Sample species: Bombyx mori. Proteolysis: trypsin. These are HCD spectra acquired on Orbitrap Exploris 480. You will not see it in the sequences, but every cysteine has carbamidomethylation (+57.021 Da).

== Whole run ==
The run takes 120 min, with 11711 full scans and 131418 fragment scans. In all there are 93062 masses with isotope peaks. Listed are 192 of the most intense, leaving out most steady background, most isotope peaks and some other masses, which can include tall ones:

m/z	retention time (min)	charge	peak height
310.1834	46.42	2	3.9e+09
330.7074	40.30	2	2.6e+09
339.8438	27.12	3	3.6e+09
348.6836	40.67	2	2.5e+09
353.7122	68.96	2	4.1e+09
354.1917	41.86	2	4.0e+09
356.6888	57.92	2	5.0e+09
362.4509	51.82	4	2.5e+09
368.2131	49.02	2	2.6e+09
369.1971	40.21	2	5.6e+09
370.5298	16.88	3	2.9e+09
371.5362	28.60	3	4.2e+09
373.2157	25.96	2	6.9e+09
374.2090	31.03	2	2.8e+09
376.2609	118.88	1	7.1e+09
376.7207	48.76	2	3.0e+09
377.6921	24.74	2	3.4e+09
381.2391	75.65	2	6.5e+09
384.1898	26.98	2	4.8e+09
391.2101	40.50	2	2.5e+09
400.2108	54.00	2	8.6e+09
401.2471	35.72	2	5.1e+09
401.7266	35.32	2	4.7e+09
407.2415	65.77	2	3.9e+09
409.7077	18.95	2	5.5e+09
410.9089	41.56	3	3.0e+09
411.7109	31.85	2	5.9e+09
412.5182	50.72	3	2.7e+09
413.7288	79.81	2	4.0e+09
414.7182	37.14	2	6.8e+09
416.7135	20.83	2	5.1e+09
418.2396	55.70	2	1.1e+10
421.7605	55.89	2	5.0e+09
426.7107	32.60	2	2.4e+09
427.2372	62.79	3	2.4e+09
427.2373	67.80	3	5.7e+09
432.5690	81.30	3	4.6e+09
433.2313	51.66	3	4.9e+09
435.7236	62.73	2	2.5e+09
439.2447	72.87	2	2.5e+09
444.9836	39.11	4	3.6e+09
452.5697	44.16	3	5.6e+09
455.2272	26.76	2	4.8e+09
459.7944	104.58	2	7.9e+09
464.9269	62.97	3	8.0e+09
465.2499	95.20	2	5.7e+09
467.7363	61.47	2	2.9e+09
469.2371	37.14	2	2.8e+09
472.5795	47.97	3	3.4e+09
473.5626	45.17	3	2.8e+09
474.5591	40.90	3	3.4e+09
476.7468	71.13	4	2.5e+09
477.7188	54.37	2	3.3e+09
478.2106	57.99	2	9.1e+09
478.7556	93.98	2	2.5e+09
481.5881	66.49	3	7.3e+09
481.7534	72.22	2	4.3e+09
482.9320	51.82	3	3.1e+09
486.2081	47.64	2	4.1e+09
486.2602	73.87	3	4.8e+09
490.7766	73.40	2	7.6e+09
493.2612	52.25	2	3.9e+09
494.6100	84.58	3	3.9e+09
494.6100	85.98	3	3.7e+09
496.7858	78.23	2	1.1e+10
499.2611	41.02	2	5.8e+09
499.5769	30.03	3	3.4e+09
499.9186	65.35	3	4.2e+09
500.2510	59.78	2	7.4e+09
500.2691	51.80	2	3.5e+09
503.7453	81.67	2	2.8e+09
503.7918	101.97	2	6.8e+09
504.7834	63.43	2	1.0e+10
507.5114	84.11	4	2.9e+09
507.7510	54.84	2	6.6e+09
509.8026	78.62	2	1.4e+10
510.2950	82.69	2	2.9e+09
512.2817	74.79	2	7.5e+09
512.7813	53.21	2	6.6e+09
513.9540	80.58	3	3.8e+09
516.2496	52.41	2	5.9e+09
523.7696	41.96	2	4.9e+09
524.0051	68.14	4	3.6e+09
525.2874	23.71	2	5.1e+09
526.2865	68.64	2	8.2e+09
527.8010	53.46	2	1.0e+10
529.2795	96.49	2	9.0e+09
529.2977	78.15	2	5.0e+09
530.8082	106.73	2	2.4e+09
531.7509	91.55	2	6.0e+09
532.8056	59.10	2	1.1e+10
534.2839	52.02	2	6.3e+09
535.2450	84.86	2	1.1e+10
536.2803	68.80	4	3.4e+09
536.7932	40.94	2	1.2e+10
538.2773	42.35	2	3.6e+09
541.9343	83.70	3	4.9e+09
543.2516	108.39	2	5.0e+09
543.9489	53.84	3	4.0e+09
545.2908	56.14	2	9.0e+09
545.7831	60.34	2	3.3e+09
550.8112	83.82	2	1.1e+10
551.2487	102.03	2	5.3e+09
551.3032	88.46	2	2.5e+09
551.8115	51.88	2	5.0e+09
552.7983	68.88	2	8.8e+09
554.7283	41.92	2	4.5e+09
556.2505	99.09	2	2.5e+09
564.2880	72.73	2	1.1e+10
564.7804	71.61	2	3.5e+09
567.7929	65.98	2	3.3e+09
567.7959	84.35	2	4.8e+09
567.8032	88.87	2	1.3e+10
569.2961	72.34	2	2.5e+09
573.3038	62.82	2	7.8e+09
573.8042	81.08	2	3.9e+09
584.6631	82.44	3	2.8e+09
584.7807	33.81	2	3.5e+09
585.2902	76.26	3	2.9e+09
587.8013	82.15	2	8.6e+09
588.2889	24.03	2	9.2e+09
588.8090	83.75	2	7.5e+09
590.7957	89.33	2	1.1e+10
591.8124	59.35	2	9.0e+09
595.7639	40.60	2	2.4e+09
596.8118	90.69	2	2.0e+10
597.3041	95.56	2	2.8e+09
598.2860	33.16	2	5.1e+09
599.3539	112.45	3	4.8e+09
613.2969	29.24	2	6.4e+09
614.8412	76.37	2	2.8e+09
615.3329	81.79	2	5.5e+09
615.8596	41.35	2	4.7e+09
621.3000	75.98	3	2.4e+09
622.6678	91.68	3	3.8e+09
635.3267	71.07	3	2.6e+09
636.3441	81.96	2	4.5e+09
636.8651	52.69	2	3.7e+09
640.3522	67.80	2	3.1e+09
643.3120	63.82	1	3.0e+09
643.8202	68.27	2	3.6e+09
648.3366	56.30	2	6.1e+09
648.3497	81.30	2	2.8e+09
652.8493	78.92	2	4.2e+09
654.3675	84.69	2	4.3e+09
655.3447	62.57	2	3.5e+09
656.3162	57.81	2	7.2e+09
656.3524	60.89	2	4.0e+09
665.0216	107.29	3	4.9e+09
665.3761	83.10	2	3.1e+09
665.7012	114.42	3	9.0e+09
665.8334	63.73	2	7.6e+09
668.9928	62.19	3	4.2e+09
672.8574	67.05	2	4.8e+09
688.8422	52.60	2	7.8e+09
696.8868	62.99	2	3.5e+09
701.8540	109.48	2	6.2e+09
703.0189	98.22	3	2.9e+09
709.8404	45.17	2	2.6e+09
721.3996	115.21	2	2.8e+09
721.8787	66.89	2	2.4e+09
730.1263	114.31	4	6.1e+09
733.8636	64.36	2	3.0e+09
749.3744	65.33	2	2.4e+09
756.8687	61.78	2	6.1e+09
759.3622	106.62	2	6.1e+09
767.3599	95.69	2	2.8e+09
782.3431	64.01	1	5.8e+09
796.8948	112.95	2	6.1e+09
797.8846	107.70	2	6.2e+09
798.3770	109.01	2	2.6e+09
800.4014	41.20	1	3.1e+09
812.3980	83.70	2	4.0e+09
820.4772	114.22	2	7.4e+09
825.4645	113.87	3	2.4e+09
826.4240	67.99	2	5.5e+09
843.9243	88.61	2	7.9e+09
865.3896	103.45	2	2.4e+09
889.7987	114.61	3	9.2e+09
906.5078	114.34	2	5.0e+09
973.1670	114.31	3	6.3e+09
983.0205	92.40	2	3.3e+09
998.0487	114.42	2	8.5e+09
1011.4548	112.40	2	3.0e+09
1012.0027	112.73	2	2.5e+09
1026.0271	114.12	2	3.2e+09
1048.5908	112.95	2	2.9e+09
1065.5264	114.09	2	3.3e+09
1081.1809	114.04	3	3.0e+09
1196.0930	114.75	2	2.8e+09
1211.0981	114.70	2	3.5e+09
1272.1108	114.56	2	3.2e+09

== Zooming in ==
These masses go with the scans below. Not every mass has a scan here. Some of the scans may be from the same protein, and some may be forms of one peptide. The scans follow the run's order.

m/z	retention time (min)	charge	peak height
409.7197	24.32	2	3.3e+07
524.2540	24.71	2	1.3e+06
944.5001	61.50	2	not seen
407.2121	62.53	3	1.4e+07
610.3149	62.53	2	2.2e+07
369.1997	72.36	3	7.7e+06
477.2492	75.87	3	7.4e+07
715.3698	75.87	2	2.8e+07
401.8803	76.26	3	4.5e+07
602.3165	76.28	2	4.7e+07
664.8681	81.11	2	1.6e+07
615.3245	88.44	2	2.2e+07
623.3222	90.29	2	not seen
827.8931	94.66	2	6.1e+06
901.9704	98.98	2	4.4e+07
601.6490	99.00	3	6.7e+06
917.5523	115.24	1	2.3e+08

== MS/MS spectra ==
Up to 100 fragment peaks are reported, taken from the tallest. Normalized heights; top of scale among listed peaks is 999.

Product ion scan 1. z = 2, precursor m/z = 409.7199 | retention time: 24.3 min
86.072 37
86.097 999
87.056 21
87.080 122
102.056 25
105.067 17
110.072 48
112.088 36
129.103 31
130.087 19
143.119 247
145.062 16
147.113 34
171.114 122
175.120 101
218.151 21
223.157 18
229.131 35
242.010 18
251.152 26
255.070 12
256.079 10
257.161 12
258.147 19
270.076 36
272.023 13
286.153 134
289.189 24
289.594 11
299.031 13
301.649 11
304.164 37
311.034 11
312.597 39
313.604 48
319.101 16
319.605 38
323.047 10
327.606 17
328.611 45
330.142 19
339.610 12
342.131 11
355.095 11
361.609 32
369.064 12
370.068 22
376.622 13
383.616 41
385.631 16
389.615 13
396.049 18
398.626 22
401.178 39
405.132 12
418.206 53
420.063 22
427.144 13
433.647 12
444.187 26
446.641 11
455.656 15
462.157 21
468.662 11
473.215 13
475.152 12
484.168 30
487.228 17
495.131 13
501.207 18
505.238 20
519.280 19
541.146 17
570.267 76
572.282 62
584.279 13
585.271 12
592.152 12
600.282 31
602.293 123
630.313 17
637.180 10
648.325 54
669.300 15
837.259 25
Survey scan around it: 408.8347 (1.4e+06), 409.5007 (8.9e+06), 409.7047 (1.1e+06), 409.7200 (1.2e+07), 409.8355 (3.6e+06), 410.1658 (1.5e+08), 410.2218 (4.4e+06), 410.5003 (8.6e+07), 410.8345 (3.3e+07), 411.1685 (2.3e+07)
Fragment annotation: 86.097 -> imm L/I | 143.119 -> a2 | 171.114 -> b2 | 648.325 -> y6 | 147.113 -> y1 | 129.103 -> y1-H2O | 102.056 -> imm E | 289.189 -> y3 | 218.151 -> y2 | 519.280 -> y5 | 130.087 -> y1-NH3 | 630.313 -> y6-H2O
Ranked matches:
  GIETEAAK | likely, 65%
From: Short-chain dehydrogenase/reductase (BmSDR1, D4Q9I1), if the peptide is right

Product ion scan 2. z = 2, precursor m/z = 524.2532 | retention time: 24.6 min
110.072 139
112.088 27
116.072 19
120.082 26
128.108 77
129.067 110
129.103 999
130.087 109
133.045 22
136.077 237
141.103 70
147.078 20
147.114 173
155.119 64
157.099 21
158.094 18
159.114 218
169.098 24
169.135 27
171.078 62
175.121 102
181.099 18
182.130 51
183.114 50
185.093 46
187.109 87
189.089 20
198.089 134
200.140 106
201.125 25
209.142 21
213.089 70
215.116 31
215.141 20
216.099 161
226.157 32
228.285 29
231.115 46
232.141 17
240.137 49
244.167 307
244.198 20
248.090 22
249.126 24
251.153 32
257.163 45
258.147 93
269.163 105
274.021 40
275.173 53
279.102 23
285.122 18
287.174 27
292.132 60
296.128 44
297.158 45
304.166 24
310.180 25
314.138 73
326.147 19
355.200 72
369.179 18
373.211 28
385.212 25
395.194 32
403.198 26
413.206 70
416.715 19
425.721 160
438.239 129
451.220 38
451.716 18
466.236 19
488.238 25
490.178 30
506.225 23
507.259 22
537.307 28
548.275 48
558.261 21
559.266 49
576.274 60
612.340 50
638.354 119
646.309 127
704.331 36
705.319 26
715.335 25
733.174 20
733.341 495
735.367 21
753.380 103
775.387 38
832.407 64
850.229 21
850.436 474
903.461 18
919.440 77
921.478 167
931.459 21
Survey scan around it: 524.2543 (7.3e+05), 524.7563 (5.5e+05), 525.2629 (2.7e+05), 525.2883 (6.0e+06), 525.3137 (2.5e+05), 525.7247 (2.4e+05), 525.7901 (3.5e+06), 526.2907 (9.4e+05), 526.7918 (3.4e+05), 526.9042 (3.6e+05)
Fragment annotation: 129.103 -> y1-H2O | 733.341 -> y7 | 244.167 -> y2 | 147.114 -> y1 | 216.099 -> b3 | 198.089 -> b3-H2O | 646.309 -> y6 | 129.067 -> b2 | 130.087 -> y1-NH3 | 258.147 -> int(ASV) | 919.440 -> y9 | 355.200 -> y3-H2O | 832.407 -> y8 | 240.137 -> int(ASV-H2O) | 297.158 -> b4-H2O | 451.220 -> y9-H2O++ | 226.157 -> y2-H2O | 373.211 -> y3 | 715.335 -> y7-H2O | 488.238 -> y4 | 451.716 -> y9-NH3++
Ranked matches:
  GASVSSADEPK | near certain, 99%
From: Heterochromatin protein 1 (733127, Q1HPP1)

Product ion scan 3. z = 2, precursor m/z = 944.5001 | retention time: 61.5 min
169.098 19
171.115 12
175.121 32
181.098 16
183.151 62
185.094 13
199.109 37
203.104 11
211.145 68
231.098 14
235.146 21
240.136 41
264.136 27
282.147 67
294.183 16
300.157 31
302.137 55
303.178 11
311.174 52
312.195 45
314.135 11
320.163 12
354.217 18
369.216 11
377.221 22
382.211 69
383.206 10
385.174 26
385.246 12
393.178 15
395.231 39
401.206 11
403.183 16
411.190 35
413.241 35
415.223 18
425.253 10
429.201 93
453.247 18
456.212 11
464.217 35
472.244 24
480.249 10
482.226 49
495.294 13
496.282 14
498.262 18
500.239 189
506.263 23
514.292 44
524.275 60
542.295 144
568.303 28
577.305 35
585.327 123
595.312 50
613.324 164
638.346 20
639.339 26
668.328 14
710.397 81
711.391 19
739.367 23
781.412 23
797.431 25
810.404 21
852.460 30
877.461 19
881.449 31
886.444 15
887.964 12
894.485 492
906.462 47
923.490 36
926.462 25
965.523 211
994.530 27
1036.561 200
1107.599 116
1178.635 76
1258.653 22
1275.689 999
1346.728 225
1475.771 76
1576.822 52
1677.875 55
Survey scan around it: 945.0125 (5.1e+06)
Fragment annotation: 1275.689 -> y14 | 894.485 -> y9 | 1346.728 -> y15 | 965.523 -> y10 | 1036.561 -> y11 | 500.239 -> int(PTTEA) | 613.324 -> b6 | 585.327 -> a6 | 1107.599 -> y12 | 429.201 -> int(PTTE) | 710.397 -> y7 | 1178.635 -> y13 | 1475.771 -> y16 | 382.211 -> int(PAAAA) | 211.145 -> b2 | 282.147 -> int(PSP) | 183.151 -> a2 | 524.275 -> b5-H2O | 1677.875 -> y18 | 302.137 -> int(TEA) | 311.174 -> int(APAA) | 1576.822 -> y17 | 595.312 -> b6-H2O | 312.195 -> b3 | 240.136 -> int(APA) | 395.231 -> b4-H2O | 199.109 -> int(PT) | 923.490 -> b10 | 413.241 -> b4 | 175.121 -> y1 | 300.157 -> int(PTT) | 852.460 -> b9 | 264.136 -> int(PSP-H2O) | 994.530 -> b11 | 797.431 -> y8 | 781.412 -> b8 | 1258.653 -> y14-NH3 | 638.346 -> y14++ | 169.098 -> int(AP) | 877.461 -> y9-NH3 | 294.183 -> b3-H2O | 403.183 -> int(TTEA) | 181.098 -> int(PT-H2O) | 231.098 -> int(TE) | 185.094 -> int(PS) | 171.115 -> int(PT-CO) | 887.964 -> y19++ | 385.246 -> a4 | 303.178 -> y2 | 203.104 -> int(TT)
Ranked matches:
  LPTTEAPAAAAPSPAPAAQR | very likely, 90%
From: Signal transducing adapter molecule 1 (A0A8R2QUP1)

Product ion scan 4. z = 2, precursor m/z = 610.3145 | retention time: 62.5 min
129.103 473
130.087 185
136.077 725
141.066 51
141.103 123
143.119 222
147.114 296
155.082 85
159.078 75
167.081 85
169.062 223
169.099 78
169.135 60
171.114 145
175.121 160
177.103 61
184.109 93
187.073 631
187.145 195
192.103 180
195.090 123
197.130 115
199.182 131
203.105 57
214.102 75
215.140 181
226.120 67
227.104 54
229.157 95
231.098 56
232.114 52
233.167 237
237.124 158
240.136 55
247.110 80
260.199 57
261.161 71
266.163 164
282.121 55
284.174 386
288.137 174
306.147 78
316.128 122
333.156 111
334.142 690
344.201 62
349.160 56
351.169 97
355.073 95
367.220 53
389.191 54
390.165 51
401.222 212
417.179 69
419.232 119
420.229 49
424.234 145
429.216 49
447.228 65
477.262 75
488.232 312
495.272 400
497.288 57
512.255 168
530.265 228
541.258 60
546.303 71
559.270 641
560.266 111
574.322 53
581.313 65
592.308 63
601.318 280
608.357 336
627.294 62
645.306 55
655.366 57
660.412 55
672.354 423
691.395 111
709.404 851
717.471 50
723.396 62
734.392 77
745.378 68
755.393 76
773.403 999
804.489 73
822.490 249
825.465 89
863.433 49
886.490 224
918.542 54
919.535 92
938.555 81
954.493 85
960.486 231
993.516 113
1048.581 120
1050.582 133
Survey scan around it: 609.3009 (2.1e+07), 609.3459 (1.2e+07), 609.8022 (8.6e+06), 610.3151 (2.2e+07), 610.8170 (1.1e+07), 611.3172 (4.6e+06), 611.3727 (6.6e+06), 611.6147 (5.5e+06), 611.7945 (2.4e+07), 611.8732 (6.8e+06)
Fragment annotation: 773.403 -> y7 | 709.404 -> y7-CH4SO | 334.142 -> b3 | 559.270 -> y5 | 187.073 -> b2 | 129.103 -> y1-H2O | 672.354 -> y6 | 495.272 -> y5-CH4SO | 284.174 -> y2 | 608.357 -> y6-CH4SO | 488.232 -> y4 | 147.114 -> y1 | 822.490 -> y8-CH4SO | 530.265 -> b5-H2O | 886.490 -> y8 | 169.062 -> b2-H2O | 130.087 -> y1-NH3 | 266.163 -> y2-H2O | 424.234 -> y4-CH4SO | 316.128 -> b3-H2O | 419.232 -> a4 | 306.147 -> a3 | 755.393 -> y7-H2O | 159.078 -> a2 | 447.228 -> b4 | 389.191 -> int(IAGM[Oxidation]) | 429.216 -> b4-H2O
Ranked matches:
  EGFITIAGM[Oxidation]HK | near certain, 99%
From: Short-chain dehydrogenase/reductase (BmSDR1, D4Q9I1)

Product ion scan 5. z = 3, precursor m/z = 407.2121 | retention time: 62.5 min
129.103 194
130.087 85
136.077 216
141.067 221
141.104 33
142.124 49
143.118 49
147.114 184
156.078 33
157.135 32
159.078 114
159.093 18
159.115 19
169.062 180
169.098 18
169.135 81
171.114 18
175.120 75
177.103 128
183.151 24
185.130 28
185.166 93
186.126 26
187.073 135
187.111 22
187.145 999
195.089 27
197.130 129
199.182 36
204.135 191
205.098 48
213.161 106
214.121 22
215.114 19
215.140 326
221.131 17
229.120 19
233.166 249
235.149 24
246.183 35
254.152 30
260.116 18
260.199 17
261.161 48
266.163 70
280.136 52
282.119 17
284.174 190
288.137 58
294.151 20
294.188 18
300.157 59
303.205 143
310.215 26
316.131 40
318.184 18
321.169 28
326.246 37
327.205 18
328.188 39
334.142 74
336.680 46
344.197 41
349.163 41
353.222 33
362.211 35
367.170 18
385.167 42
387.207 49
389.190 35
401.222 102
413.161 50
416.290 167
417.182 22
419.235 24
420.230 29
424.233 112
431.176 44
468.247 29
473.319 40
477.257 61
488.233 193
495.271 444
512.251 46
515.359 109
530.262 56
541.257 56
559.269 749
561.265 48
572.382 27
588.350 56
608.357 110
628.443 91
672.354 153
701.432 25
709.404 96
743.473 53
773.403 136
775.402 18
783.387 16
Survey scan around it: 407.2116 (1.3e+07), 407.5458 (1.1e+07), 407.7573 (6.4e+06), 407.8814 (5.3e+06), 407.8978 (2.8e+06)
Same neutral mass as scan 4, at another charge and at about the same time. The peaks in common include scan 4's b2, b3, y1, y2, y4, y5, y6 and y7.
Fragment annotation: 559.269 -> y5 | 495.271 -> y5-CH4SO | 129.103 -> y1-H2O | 488.233 -> y4 | 284.174 -> y2 | 147.114 -> y1 | 169.062 -> b2-H2O | 672.354 -> y6 | 773.403 -> y7 | 187.073 -> b2 | 159.078 -> a2 | 424.233 -> y4-CH4SO | 608.357 -> y6-CH4SO | 709.404 -> y7-CH4SO | 130.087 -> y1-NH3 | 334.142 -> b3 | 266.163 -> y2-H2O | 530.262 -> b5-H2O | 280.136 -> y5++ | 413.161 -> int(AGM[Oxidation]H) | 387.207 -> y7++ | 336.680 -> y6++ | 344.197 -> int(FIT-H2O) | 316.131 -> b3-H2O | 362.211 -> int(FIT) | 389.190 -> int(IAGM[Oxidation]) | 419.235 -> int(GFIT) | 318.184 -> int(GFI)
Ranked matches:
  EGFITIAGM[Oxidation]HK | near certain, 99%
From: Short-chain dehydrogenase/reductase (BmSDR1, D4Q9I1)

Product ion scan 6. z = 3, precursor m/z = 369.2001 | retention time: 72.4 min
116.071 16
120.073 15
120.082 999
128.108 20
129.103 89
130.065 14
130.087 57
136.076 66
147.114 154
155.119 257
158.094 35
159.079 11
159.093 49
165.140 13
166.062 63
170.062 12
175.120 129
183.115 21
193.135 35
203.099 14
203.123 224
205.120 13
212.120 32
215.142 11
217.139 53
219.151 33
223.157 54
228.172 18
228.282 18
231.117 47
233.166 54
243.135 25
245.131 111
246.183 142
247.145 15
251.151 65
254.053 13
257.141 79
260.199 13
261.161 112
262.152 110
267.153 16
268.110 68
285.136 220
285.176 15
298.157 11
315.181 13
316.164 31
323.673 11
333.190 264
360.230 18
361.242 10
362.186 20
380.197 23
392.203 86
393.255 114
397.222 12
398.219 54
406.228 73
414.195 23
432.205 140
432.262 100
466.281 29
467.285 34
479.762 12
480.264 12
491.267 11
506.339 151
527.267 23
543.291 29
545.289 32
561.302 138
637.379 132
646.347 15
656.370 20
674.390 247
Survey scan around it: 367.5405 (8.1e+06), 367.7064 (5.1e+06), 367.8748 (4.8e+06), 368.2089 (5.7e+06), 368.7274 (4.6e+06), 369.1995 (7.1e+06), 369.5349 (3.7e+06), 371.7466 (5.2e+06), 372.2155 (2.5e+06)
Fragment annotation: 120.082 -> imm F | 333.190 -> y3 | 674.390 -> y6 | 285.136 -> int(FH) | 432.205 -> b3 | 561.302 -> y5 | 175.120 -> y1 | 262.152 -> y2 | 432.262 -> y4 | 257.141 -> int(FH-CO) | 406.228 -> y7++ | 251.151 -> int(HL) | 398.219 -> int(FHL) | 223.157 -> int(HL-CO) | 158.094 -> y1-NH3 | 545.289 -> b4 | 316.164 -> y3-NH3 | 543.291 -> y5-H2O | 243.135 -> int(LE) | 527.267 -> int(FHLE) | 414.195 -> b3-H2O | 380.197 -> int(HLE) | 656.370 -> y6-H2O | 362.186 -> int(HLE-H2O) | 267.153 -> a2 | 315.181 -> y3-H2O | 480.264 -> y8++ isotope | 397.222 -> y7-H2O++ | 479.762 -> y8++ | 159.079 -> int(AS) | 215.142 -> int(LE-CO)
Ranked matches:
  FFHLEVASR | near certain, 99%
From: Signal transducing adapter molecule 1 (A0A8R2QUP1)

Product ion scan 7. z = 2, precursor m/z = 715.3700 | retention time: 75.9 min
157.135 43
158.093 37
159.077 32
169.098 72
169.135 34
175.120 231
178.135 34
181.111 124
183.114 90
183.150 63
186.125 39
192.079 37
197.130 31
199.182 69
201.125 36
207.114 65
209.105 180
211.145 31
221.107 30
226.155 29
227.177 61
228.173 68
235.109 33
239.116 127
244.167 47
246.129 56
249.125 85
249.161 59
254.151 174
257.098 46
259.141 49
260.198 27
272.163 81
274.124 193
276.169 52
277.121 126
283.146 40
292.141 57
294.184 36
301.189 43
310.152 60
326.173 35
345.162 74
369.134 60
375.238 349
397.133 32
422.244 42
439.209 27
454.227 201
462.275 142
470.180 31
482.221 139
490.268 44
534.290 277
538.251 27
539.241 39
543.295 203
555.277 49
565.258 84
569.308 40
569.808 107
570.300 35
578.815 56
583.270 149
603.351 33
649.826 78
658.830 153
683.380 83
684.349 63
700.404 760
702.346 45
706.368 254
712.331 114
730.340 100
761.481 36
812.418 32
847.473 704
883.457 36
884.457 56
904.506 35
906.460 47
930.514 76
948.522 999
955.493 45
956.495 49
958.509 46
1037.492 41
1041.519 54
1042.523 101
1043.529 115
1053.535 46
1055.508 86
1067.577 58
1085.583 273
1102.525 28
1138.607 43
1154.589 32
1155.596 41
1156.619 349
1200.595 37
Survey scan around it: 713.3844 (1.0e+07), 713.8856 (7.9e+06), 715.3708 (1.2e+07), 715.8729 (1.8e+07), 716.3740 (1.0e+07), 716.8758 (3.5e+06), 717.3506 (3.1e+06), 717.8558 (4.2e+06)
Fragment annotation: 948.522 -> y8 | 700.404 -> y6 | 847.473 -> y7 | 375.238 -> y3 | 1156.619 -> y10 | 534.290 -> y9-H2O++ | 1085.583 -> y9 | 706.368 -> prec-H2O++ | 175.120 -> y1 | 543.295 -> y9++ | 454.227 -> a4 | 274.124 -> b2 | 209.105 -> int(AH) | 658.830 -> y11++ | 583.270 -> b5 | 482.221 -> b4 | 239.116 -> int(HT) | 181.111 -> int(AH-CO) | 712.331 -> b6-H2O | 569.808 -> y10-H2O++ | 730.340 -> b6 | 183.114 -> int(VT-H2O) | 1055.508 -> b9 | 249.125 -> int(TF) | 565.258 -> b5-H2O | 683.380 -> y6-NH3 | 649.826 -> y11-H2O++ | 930.514 -> y8-H2O | 345.162 -> b3 | 183.150 -> int(PL-CO) | 369.134 -> int(CAH) | 310.152 -> int(AHT) | 1067.577 -> y9-H2O | 292.141 -> int(AHT-H2O) | 578.815 -> y10++ | 246.129 -> a2 | 276.169 -> y2 | 259.141 -> y2-NH3 | 555.277 -> a5 | 702.346 -> a6 | 490.268 -> y4 | 1138.607 -> y10-H2O | 1037.492 -> b9-H2O | 158.093 -> y1-NH3 | 201.125 -> int(VT) | 326.173 -> int(PLD) | 570.300 -> y10-NH3++ | 603.351 -> y5 | 211.145 -> int(PL) | 221.107 -> int(HT-H2O)
Ranked matches:
  LCAHTFPLDVTR | near certain, 99%
From: Short-chain dehydrogenase/reductase (BmSDR1, D4Q9I1)

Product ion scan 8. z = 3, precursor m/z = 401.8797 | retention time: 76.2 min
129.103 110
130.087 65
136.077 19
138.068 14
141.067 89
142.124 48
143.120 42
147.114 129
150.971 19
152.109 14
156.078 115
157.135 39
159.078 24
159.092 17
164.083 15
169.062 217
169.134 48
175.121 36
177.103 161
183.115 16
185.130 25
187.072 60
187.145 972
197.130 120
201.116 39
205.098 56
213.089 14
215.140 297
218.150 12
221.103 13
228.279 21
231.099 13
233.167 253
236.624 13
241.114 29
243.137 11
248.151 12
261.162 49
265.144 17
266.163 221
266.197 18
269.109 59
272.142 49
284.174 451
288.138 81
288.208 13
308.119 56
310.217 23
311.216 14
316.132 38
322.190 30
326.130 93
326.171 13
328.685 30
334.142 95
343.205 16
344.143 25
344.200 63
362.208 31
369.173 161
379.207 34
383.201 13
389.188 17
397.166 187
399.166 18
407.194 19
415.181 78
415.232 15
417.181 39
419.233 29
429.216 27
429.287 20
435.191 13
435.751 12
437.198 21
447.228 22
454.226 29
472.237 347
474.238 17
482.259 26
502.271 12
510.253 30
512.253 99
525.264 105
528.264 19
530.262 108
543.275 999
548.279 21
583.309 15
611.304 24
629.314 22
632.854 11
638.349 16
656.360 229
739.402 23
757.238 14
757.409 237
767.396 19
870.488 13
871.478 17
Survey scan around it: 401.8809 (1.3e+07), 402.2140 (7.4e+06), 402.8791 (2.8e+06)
Against scan 4, this peptide measures about 16.00 Da lighter. The peaks in common include that scan's b2, b3, b4, y1 and y2. Moved by the same mass: that scan's y4 to 472.237, y5 to 543.275, y6 to 656.360, y7 to 757.409, y8 to 870.488.
Fragment annotation: 543.275 -> y5 | 187.145 -> int(IT-CO) | 284.174 -> y2 | 472.237 -> y4 | 215.140 -> int(IT) | 233.167 -> int(FI-CO) | 757.409 -> y7 | 656.360 -> y6 | 266.163 -> y2-H2O | 169.062 -> b2-H2O | 397.166 -> int(AGMH) | 177.103 -> int(GF-CO) | 147.114 -> y1 | 197.130 -> int(IT-H2O) | 129.103 -> y1-H2O | 530.262 -> b5-H2O | 334.142 -> b3 | 326.130 -> int(GMH) | 130.087 -> y1-NH3 | 344.200 -> int(FIT-H2O) | 187.072 -> b2 | 269.109 -> int(MH) | 205.098 -> int(GF) | 261.162 -> int(FI) | 272.142 -> y5++ | 157.135 -> int(IA-CO) | 316.132 -> b3-H2O | 379.207 -> y7++ | 362.208 -> int(FIT) | 328.685 -> y6++ | 454.226 -> y4-H2O | 419.233 -> a4 | 241.114 -> int(MH-CO) | 429.216 -> b4-H2O | 185.130 -> int(IA) | 159.078 -> a2 | 739.402 -> y7-H2O | 447.228 -> b4 | 548.279 -> b5 | 236.624 -> y4++ | 870.488 -> y8 | 435.751 -> y8++
Ranked matches:
  EGFITIAGMHK | near certain, 99%
From: Short-chain dehydrogenase/reductase (BmSDR1, D4Q9I1)

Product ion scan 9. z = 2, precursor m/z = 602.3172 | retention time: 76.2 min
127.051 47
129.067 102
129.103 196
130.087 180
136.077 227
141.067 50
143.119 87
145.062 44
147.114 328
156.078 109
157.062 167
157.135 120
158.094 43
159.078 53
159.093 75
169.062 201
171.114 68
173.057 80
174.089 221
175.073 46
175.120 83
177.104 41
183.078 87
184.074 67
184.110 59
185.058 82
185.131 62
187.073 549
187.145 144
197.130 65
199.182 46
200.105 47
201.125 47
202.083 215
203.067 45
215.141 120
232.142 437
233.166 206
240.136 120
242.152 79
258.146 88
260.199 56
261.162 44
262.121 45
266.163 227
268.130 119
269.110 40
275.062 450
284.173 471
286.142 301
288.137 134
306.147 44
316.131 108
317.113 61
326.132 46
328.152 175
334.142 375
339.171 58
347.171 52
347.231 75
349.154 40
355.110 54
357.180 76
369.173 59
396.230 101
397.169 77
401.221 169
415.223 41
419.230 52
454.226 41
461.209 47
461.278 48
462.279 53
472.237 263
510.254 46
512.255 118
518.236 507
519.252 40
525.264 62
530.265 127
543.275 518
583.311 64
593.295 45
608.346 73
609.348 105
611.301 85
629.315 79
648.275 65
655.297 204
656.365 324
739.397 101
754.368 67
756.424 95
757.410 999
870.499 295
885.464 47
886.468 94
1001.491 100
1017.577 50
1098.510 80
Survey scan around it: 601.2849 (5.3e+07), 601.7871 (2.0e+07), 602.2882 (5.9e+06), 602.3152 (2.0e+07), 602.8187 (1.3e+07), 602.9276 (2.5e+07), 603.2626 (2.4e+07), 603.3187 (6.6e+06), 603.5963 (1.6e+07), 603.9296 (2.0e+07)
Same neutral mass as scan 8, at another charge and at about the same time. Shared peaks include scan 8's b3, y1, y2, y4, y5, y6, y7 and y8.
Fragment annotation: 757.410 -> y7 | 187.073 -> b2 | 543.275 -> y5 | 284.173 -> y2 | 334.142 -> b3 | 147.114 -> y1 | 656.365 -> y6 | 870.499 -> y8 | 472.237 -> y4 | 266.163 -> y2-H2O | 169.062 -> b2-H2O | 129.103 -> y1-H2O | 130.087 -> y1-NH3 | 530.265 -> b5-H2O | 316.131 -> b3-H2O | 739.397 -> y7-H2O | 242.152 -> int(IAG) | 397.169 -> int(AGMH) | 159.078 -> a2 | 419.230 -> int(GFIT) | 326.132 -> int(GMH) | 306.147 -> a3 | 454.226 -> y4-H2O
Ranked matches:
  EGFITIAGMHK | near certain, 99%
From: Short-chain dehydrogenase/reductase (BmSDR1, D4Q9I1)
Probably co-isolated: NSDEFFNSIK [z=2] - 202.083 -> b2 | 260.199 -> y2 | 317.113 -> b3 | 347.231 -> y3 | 461.278 -> y4 | 608.346 -> y5

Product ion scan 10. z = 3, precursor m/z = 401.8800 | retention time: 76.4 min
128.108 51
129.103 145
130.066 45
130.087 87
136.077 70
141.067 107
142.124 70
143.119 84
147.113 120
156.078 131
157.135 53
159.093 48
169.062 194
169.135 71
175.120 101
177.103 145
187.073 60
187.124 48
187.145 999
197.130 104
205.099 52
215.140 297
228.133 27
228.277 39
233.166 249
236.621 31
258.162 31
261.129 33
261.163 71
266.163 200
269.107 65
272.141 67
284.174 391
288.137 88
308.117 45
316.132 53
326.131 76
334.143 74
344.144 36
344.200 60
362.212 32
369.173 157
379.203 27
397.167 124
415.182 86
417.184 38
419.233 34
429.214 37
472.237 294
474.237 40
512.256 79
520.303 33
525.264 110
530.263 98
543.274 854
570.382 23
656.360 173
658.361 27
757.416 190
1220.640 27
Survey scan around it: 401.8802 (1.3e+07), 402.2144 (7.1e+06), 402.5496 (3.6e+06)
Same precursor as scan 8 and at about the same time. Recurring here: scan 8's y1, y2, y4, y4++, y5, y5++, y6 and y7++.
Fragment annotation: 543.274 -> y5 | 284.174 -> y2 | 472.237 -> y4 | 266.163 -> y2-H2O | 169.062 -> b2-H2O | 656.360 -> y6 | 129.103 -> y1-H2O | 397.167 -> int(AGMH) | 147.113 -> y1 | 530.263 -> b5-H2O | 130.087 -> y1-NH3 | 326.131 -> int(GMH) | 334.143 -> b3 | 272.141 -> y5++ | 187.073 -> b2 | 344.200 -> int(FIT-H2O) | 316.132 -> b3-H2O | 429.214 -> b4-H2O | 419.233 -> int(GFIT) | 362.212 -> int(FIT) | 236.621 -> y4++ | 379.203 -> y7++
Ranked matches:
  EGFITIAGMHK | near certain, 99%
From: Short-chain dehydrogenase/reductase (BmSDR1, D4Q9I1)

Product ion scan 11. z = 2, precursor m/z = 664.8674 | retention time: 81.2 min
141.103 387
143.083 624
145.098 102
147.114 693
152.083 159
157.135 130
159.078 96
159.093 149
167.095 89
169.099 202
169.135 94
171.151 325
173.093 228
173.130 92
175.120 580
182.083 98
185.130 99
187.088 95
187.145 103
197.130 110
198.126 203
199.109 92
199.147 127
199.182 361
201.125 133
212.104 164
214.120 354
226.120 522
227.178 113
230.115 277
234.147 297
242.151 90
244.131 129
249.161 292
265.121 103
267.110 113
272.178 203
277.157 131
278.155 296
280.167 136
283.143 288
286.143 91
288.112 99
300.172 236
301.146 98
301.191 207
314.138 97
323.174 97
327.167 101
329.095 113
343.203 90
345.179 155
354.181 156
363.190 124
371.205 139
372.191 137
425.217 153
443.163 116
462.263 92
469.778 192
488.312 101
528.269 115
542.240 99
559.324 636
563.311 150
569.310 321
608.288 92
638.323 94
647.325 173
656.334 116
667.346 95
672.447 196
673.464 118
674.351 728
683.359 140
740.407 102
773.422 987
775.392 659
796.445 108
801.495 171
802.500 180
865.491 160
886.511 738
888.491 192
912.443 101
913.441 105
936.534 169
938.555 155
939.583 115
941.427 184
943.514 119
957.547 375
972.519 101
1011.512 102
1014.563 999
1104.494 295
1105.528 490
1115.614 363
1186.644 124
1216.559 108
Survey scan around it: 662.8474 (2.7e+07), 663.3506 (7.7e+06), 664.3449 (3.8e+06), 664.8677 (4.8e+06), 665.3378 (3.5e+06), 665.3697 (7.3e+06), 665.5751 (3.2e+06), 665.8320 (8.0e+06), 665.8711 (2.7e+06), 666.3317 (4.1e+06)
Fragment annotation: 1014.563 -> y10 | 773.422 -> y7 | 886.511 -> y8 | 674.351 -> y6 | 559.324 -> y5 | 143.083 -> b2 | 175.120 -> y1 | 226.120 -> int(AAT-H2O) | 957.547 -> y9 | 1115.614 -> y11 | 214.120 -> b3 | 230.115 -> int(ATG) | 212.104 -> int(ATG-H2O) | 354.181 -> b5-H2O | 425.217 -> b6-H2O | 372.191 -> b5 | 244.131 -> int(AAT) | 1186.644 -> y12 | 286.143 -> int(VDA) | 242.151 -> int(GAL) | 343.203 -> int(TGAL)
Ranked matches:
  AAATGALVDAALER | near certain, 99%
From: Signal transducing adapter molecule 1 (A0A8R2QUP1)

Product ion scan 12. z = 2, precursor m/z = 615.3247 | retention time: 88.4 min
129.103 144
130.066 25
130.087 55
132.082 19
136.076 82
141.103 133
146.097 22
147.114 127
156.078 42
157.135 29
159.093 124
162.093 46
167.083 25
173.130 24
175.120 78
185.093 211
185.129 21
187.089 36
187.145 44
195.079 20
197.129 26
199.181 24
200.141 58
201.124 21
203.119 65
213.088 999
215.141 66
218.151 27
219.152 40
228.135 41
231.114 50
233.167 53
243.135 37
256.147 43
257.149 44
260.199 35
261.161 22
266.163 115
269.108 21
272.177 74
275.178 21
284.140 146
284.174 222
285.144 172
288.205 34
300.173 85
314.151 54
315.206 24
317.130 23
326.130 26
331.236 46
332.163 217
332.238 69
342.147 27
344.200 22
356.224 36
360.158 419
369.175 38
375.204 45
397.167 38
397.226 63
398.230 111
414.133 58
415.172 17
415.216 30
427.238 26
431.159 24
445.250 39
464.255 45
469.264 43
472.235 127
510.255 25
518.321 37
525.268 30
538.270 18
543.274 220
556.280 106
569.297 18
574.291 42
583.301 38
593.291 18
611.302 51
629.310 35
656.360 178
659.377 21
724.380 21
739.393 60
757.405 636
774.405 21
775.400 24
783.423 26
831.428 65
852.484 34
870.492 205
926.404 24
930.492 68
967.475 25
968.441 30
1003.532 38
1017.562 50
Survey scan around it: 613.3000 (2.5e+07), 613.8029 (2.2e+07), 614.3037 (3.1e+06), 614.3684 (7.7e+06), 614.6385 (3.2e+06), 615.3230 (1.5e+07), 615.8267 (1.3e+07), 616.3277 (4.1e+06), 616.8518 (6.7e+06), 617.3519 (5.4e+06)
Relative to scan 9, this peptide measures about 26.02 Da heavier. The peaks in common include that scan's y1, y2, y4, y5, y6, y7 and y8. Moved by the same mass: that scan's b2 to 213.088, b3 to 360.158.
Fragment annotation: 213.088 -> b2 | 757.405 -> y7 | 360.158 -> b3 | 284.174 -> y2 | 543.274 -> y5 | 332.163 -> a3 | 185.093 -> a2 | 870.492 -> y8 | 656.360 -> y6 | 129.103 -> y1-H2O | 147.114 -> y1 | 472.235 -> y4 | 266.163 -> y2-H2O | 556.280 -> b5-H2O | 215.141 -> int(IT) | 739.393 -> y7-H2O | 130.087 -> y1-NH3 | 233.167 -> int(FI-CO) | 1017.562 -> y9 | 187.145 -> int(IT-CO) | 574.291 -> b5 | 397.167 -> int(AGMH) | 852.484 -> y8-H2O | 415.216 -> y3 | 157.135 -> int(IA-CO) | 342.147 -> b3-H2O | 197.129 -> int(IT-H2O) | 427.238 -> y8-NH3++ | 326.130 -> int(GMH) | 261.161 -> int(FI) | 185.129 -> int(IA) | 269.108 -> int(MH) | 195.079 -> b2-H2O
Ranked matches:
  [Delta:H(2)C(2)]-EGFITIAGMHK | very likely, 90%
From: Short-chain dehydrogenase/reductase (BmSDR1, D4Q9I1)

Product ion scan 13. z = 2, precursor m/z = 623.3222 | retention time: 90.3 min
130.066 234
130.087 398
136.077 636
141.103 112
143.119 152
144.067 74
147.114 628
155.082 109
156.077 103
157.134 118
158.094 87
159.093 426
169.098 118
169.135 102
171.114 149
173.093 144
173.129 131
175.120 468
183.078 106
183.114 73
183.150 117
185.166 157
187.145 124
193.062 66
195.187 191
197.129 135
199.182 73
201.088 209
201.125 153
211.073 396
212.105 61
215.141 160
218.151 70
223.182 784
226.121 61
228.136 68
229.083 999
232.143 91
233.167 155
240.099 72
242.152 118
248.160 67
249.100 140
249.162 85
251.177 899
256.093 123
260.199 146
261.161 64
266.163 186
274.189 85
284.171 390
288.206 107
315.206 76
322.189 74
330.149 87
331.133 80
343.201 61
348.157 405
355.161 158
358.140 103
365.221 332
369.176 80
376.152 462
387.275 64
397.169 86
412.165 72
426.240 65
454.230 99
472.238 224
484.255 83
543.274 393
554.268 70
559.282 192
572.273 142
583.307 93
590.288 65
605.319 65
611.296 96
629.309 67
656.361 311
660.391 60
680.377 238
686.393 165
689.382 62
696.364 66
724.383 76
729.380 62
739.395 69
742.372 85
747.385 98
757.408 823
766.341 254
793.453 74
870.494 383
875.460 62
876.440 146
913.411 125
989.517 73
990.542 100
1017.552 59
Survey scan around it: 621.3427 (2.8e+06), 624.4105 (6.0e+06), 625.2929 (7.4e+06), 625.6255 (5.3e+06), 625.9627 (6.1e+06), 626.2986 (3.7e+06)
Relative to scan 9, the neutral mass is about 42.01 Da heavier. Shared peaks include that scan's y1, y2, y4, y5, y6, y7 and y8. Shifted by that mass: scan 9's b2 to 229.083, b3 to 376.152.
Fragment annotation: 229.083 -> b2 | 757.408 -> y7 | 147.114 -> y1 | 376.152 -> b3 | 348.157 -> a3 | 130.087 -> y1-NH3 | 211.073 -> b2-H2O | 543.274 -> y5 | 284.171 -> y2 | 870.494 -> y8 | 656.361 -> y6 | 472.238 -> y4 | 201.088 -> a2 | 266.163 -> y2-H2O | 572.273 -> b5-H2O | 242.152 -> int(IAG) | 358.140 -> b3-H2O | 397.169 -> int(AGMH) | 144.067 -> a1 | 739.395 -> y7-H2O | 590.288 -> b5 | 343.201 -> int(TIAG) | 1017.552 -> y9
Ranked matches:
  [Acetyl]-EGFITIAGMHK | very likely, 85%
From: Short-chain dehydrogenase/reductase (BmSDR1, D4Q9I1)

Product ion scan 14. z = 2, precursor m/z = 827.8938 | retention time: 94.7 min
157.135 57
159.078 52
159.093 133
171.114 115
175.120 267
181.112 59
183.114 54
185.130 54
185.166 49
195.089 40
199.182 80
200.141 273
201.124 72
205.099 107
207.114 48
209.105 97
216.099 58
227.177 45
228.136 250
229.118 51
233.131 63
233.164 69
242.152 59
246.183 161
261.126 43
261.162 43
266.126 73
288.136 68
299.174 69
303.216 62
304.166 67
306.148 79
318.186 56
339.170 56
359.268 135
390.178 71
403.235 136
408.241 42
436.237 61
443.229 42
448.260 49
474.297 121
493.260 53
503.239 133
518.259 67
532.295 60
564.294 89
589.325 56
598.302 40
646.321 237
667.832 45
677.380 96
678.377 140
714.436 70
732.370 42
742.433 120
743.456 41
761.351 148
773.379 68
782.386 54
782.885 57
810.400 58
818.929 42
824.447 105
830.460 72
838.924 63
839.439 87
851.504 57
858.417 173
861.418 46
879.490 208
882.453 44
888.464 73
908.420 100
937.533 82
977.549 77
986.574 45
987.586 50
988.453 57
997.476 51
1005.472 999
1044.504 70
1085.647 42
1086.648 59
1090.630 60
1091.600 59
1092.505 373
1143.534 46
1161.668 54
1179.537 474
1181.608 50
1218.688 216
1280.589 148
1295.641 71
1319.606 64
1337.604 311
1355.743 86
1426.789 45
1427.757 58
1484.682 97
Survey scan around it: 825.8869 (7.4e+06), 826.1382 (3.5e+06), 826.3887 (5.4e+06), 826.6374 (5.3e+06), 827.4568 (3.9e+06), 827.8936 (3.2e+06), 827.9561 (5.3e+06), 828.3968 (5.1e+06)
Fragment annotation: 1005.472 -> y8 | 1179.537 -> y10 | 1092.505 -> y9 | 1337.604 -> y12 | 175.120 -> y1 | 646.321 -> y5 | 1280.589 -> y11 | 761.351 -> y6 | 403.235 -> y3 | 503.239 -> y8++ | 171.114 -> b2 | 908.420 -> y7 | 1484.682 -> y13 | 306.148 -> int(FGT) | 288.136 -> int(FGT-H2O) | 518.259 -> y4 | 304.166 -> y2 | 1319.606 -> y12-H2O | 988.453 -> y8-NH3 | 318.186 -> b3
Ranked matches:
  GIFGTSSPFDQDVER | near certain, 99%
From: Signal transducing adapter molecule 1 (A0A8R2QUP1)

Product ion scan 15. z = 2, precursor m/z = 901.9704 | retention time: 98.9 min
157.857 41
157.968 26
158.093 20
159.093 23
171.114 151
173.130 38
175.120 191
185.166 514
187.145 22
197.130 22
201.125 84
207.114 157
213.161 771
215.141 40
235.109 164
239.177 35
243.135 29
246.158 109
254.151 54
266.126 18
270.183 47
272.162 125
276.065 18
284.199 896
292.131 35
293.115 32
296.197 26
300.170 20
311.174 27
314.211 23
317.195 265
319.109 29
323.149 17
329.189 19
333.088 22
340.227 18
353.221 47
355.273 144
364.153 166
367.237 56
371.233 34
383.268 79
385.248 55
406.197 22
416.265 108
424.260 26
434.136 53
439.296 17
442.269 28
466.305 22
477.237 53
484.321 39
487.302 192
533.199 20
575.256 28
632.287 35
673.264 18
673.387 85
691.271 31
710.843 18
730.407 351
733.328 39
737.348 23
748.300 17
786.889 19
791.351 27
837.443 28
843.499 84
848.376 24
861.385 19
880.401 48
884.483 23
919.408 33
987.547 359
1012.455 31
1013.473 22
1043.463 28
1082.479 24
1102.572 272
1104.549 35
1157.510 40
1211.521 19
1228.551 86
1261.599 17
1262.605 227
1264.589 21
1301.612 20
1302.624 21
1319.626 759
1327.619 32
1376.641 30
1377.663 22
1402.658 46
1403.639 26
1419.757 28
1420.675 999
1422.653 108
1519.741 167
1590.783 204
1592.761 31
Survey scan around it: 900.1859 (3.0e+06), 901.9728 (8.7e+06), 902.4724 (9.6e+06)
Fragment annotation: 1420.675 -> y14 | 284.199 -> b3 | 213.161 -> b2 | 1319.626 -> y13 | 185.166 -> a2 | 987.547 -> y10 | 730.407 -> y7 | 1102.572 -> y11 | 317.195 -> y3 | 1262.605 -> y12 | 1590.783 -> y16 | 487.302 -> y5 | 175.120 -> y1 | 1519.741 -> y15 | 171.114 -> int(VA) | 355.273 -> a4 | 272.162 -> int(AVT) | 246.158 -> y2 | 416.265 -> y4 | 673.387 -> y6 | 201.125 -> int(VT) | 383.268 -> b4 | 254.151 -> int(AVT-H2O) | 434.136 -> int(TGCD) | 270.183 -> int(VAV) | 1402.658 -> y14-H2O | 484.321 -> b5 | 173.130 -> int(VT-CO) | 371.233 -> int(VAVT) | 319.109 -> int(TGC) | 1403.639 -> y14-NH3 | 159.093 -> imm W | 333.088 -> int(GCD) | 466.305 -> b5-H2O | 1302.624 -> y13-H2O isotope | 158.093 -> y1-NH3 | 300.170 -> y3-NH3 | 1301.612 -> y13-H2O | 786.889 -> y16-H2O++ | 276.065 -> int(CD) | 710.843 -> y14++
Ranked matches:
  LVAVTGCDSGLGWAVAAR | near certain, 99%
From: Short-chain dehydrogenase/reductase (BmSDR1, D4Q9I1)

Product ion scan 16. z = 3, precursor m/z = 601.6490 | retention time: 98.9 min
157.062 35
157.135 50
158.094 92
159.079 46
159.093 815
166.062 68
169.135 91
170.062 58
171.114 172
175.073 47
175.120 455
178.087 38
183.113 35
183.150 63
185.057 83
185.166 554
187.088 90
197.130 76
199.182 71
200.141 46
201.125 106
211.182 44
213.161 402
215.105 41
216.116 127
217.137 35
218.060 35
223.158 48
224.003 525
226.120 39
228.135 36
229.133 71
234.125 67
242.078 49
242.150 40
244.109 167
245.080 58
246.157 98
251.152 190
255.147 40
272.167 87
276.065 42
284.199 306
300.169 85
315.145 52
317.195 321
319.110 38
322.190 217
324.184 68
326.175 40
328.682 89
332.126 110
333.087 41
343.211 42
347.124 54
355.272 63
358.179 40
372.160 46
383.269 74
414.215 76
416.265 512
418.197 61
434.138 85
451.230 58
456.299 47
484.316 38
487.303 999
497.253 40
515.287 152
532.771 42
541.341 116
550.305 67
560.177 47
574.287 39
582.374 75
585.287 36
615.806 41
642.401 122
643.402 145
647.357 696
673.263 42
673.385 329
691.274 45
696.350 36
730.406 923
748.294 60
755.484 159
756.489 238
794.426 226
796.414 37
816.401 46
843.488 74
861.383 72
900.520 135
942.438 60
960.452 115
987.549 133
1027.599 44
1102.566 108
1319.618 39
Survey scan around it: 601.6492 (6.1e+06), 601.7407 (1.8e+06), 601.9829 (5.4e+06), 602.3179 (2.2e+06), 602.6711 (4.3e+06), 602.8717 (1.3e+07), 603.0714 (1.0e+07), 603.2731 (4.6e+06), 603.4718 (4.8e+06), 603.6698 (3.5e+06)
Same neutral mass as scan 15, in a different charge state and at about the same time. Recurring here: scan 15's y3, y4, y5, y6, y7, y10, y11 and y13.
Fragment annotation: 487.303 -> y5 | 730.406 -> y7 | 159.093 -> imm W | 185.166 -> a2 | 416.265 -> y4 | 175.120 -> y1 | 213.161 -> b2 | 673.385 -> y6 | 317.195 -> y3 | 284.199 -> b3 | 171.114 -> int(VA) | 244.109 -> int(GW) | 900.520 -> y9 | 987.549 -> y10 | 216.116 -> int(GW-CO) | 541.341 -> b6 | 960.452 -> b10 | 1102.566 -> y11 | 201.125 -> int(VT) | 246.157 -> y2 | 158.094 -> y1-NH3 | 328.682 -> y6-NH3++ | 434.138 -> int(TGCD) | 300.169 -> y3-NH3 | 414.215 -> int(GLGW) | 843.488 -> y8 | 383.269 -> b4 | 229.133 -> y2-NH3 | 355.272 -> a4 | 942.438 -> b10-H2O | 315.145 -> int(GWA) | 816.401 -> b8 | 159.079 -> int(TG) | 276.065 -> int(CD) | 333.087 -> int(GCD) | 242.150 -> int(AVA) | 1319.618 -> y13 | 484.316 -> b5 | 319.110 -> int(TGC) | 228.135 -> int(GLG) | 183.113 -> int(VT-H2O) | 218.060 -> int(GC)
Ranked matches:
  LVAVTGCDSGLGWAVAAR | near certain, 99%
From: Short-chain dehydrogenase/reductase (BmSDR1, D4Q9I1)

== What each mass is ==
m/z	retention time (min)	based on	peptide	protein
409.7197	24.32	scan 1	GIETEAAK (uncertain)	BmSDR1, if the peptide is right
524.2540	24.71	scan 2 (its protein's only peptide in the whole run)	GASVSSADEPK	Heterochromatin protein 1 (Q1HPP1) (rests on one peptide)
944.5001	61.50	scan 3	LPTTEAPAAAAPSPAPAAQR	Signal transducing adapter molecule 1 (A0A8R2QUP1)
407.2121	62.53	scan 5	EGFITIAGM[Oxidation]HK	BmSDR1
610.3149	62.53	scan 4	EGFITIAGM[Oxidation]HK	BmSDR1
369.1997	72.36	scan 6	FFHLEVASR	Signal transducing adapter molecule 1 (A0A8R2QUP1)
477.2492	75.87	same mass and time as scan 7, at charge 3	LCAHTFPLDVTR	BmSDR1
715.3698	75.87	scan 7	LCAHTFPLDVTR	BmSDR1
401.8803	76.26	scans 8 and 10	EGFITIAGMHK	BmSDR1
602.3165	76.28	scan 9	EGFITIAGMHK	BmSDR1
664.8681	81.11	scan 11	AAATGALVDAALER	Signal transducing adapter molecule 1 (A0A8R2QUP1)
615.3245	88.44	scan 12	[Delta:H(2)C(2)]-EGFITIAGMHK	BmSDR1
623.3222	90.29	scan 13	[Acetyl]-EGFITIAGMHK	BmSDR1
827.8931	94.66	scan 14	GIFGTSSPFDQDVER	Signal transducing adapter molecule 1 (A0A8R2QUP1)
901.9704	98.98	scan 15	LVAVTGCDSGLGWAVAAR	BmSDR1
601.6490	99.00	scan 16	LVAVTGCDSGLGWAVAAR	BmSDR1
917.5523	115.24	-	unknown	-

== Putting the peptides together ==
- Scans 3, 6, 11 and 14: 4 peptides of Signal transducing adapter molecule 1 (A0A8R2QUP1). These scans cover residues 2-16, 80-88, 137-156 and 318-331 of its 381 residues.
- Scans 4, 5, 7, 8, 9, 10, 12, 13, 15 and 16: 3 peptides of Short-chain dehydrogenase/reductase (BmSDR1, D4Q9I1). These scans cover residues 6-23, 27-37 and 50-61 of its 306 residues. Scan 1 may belong here too.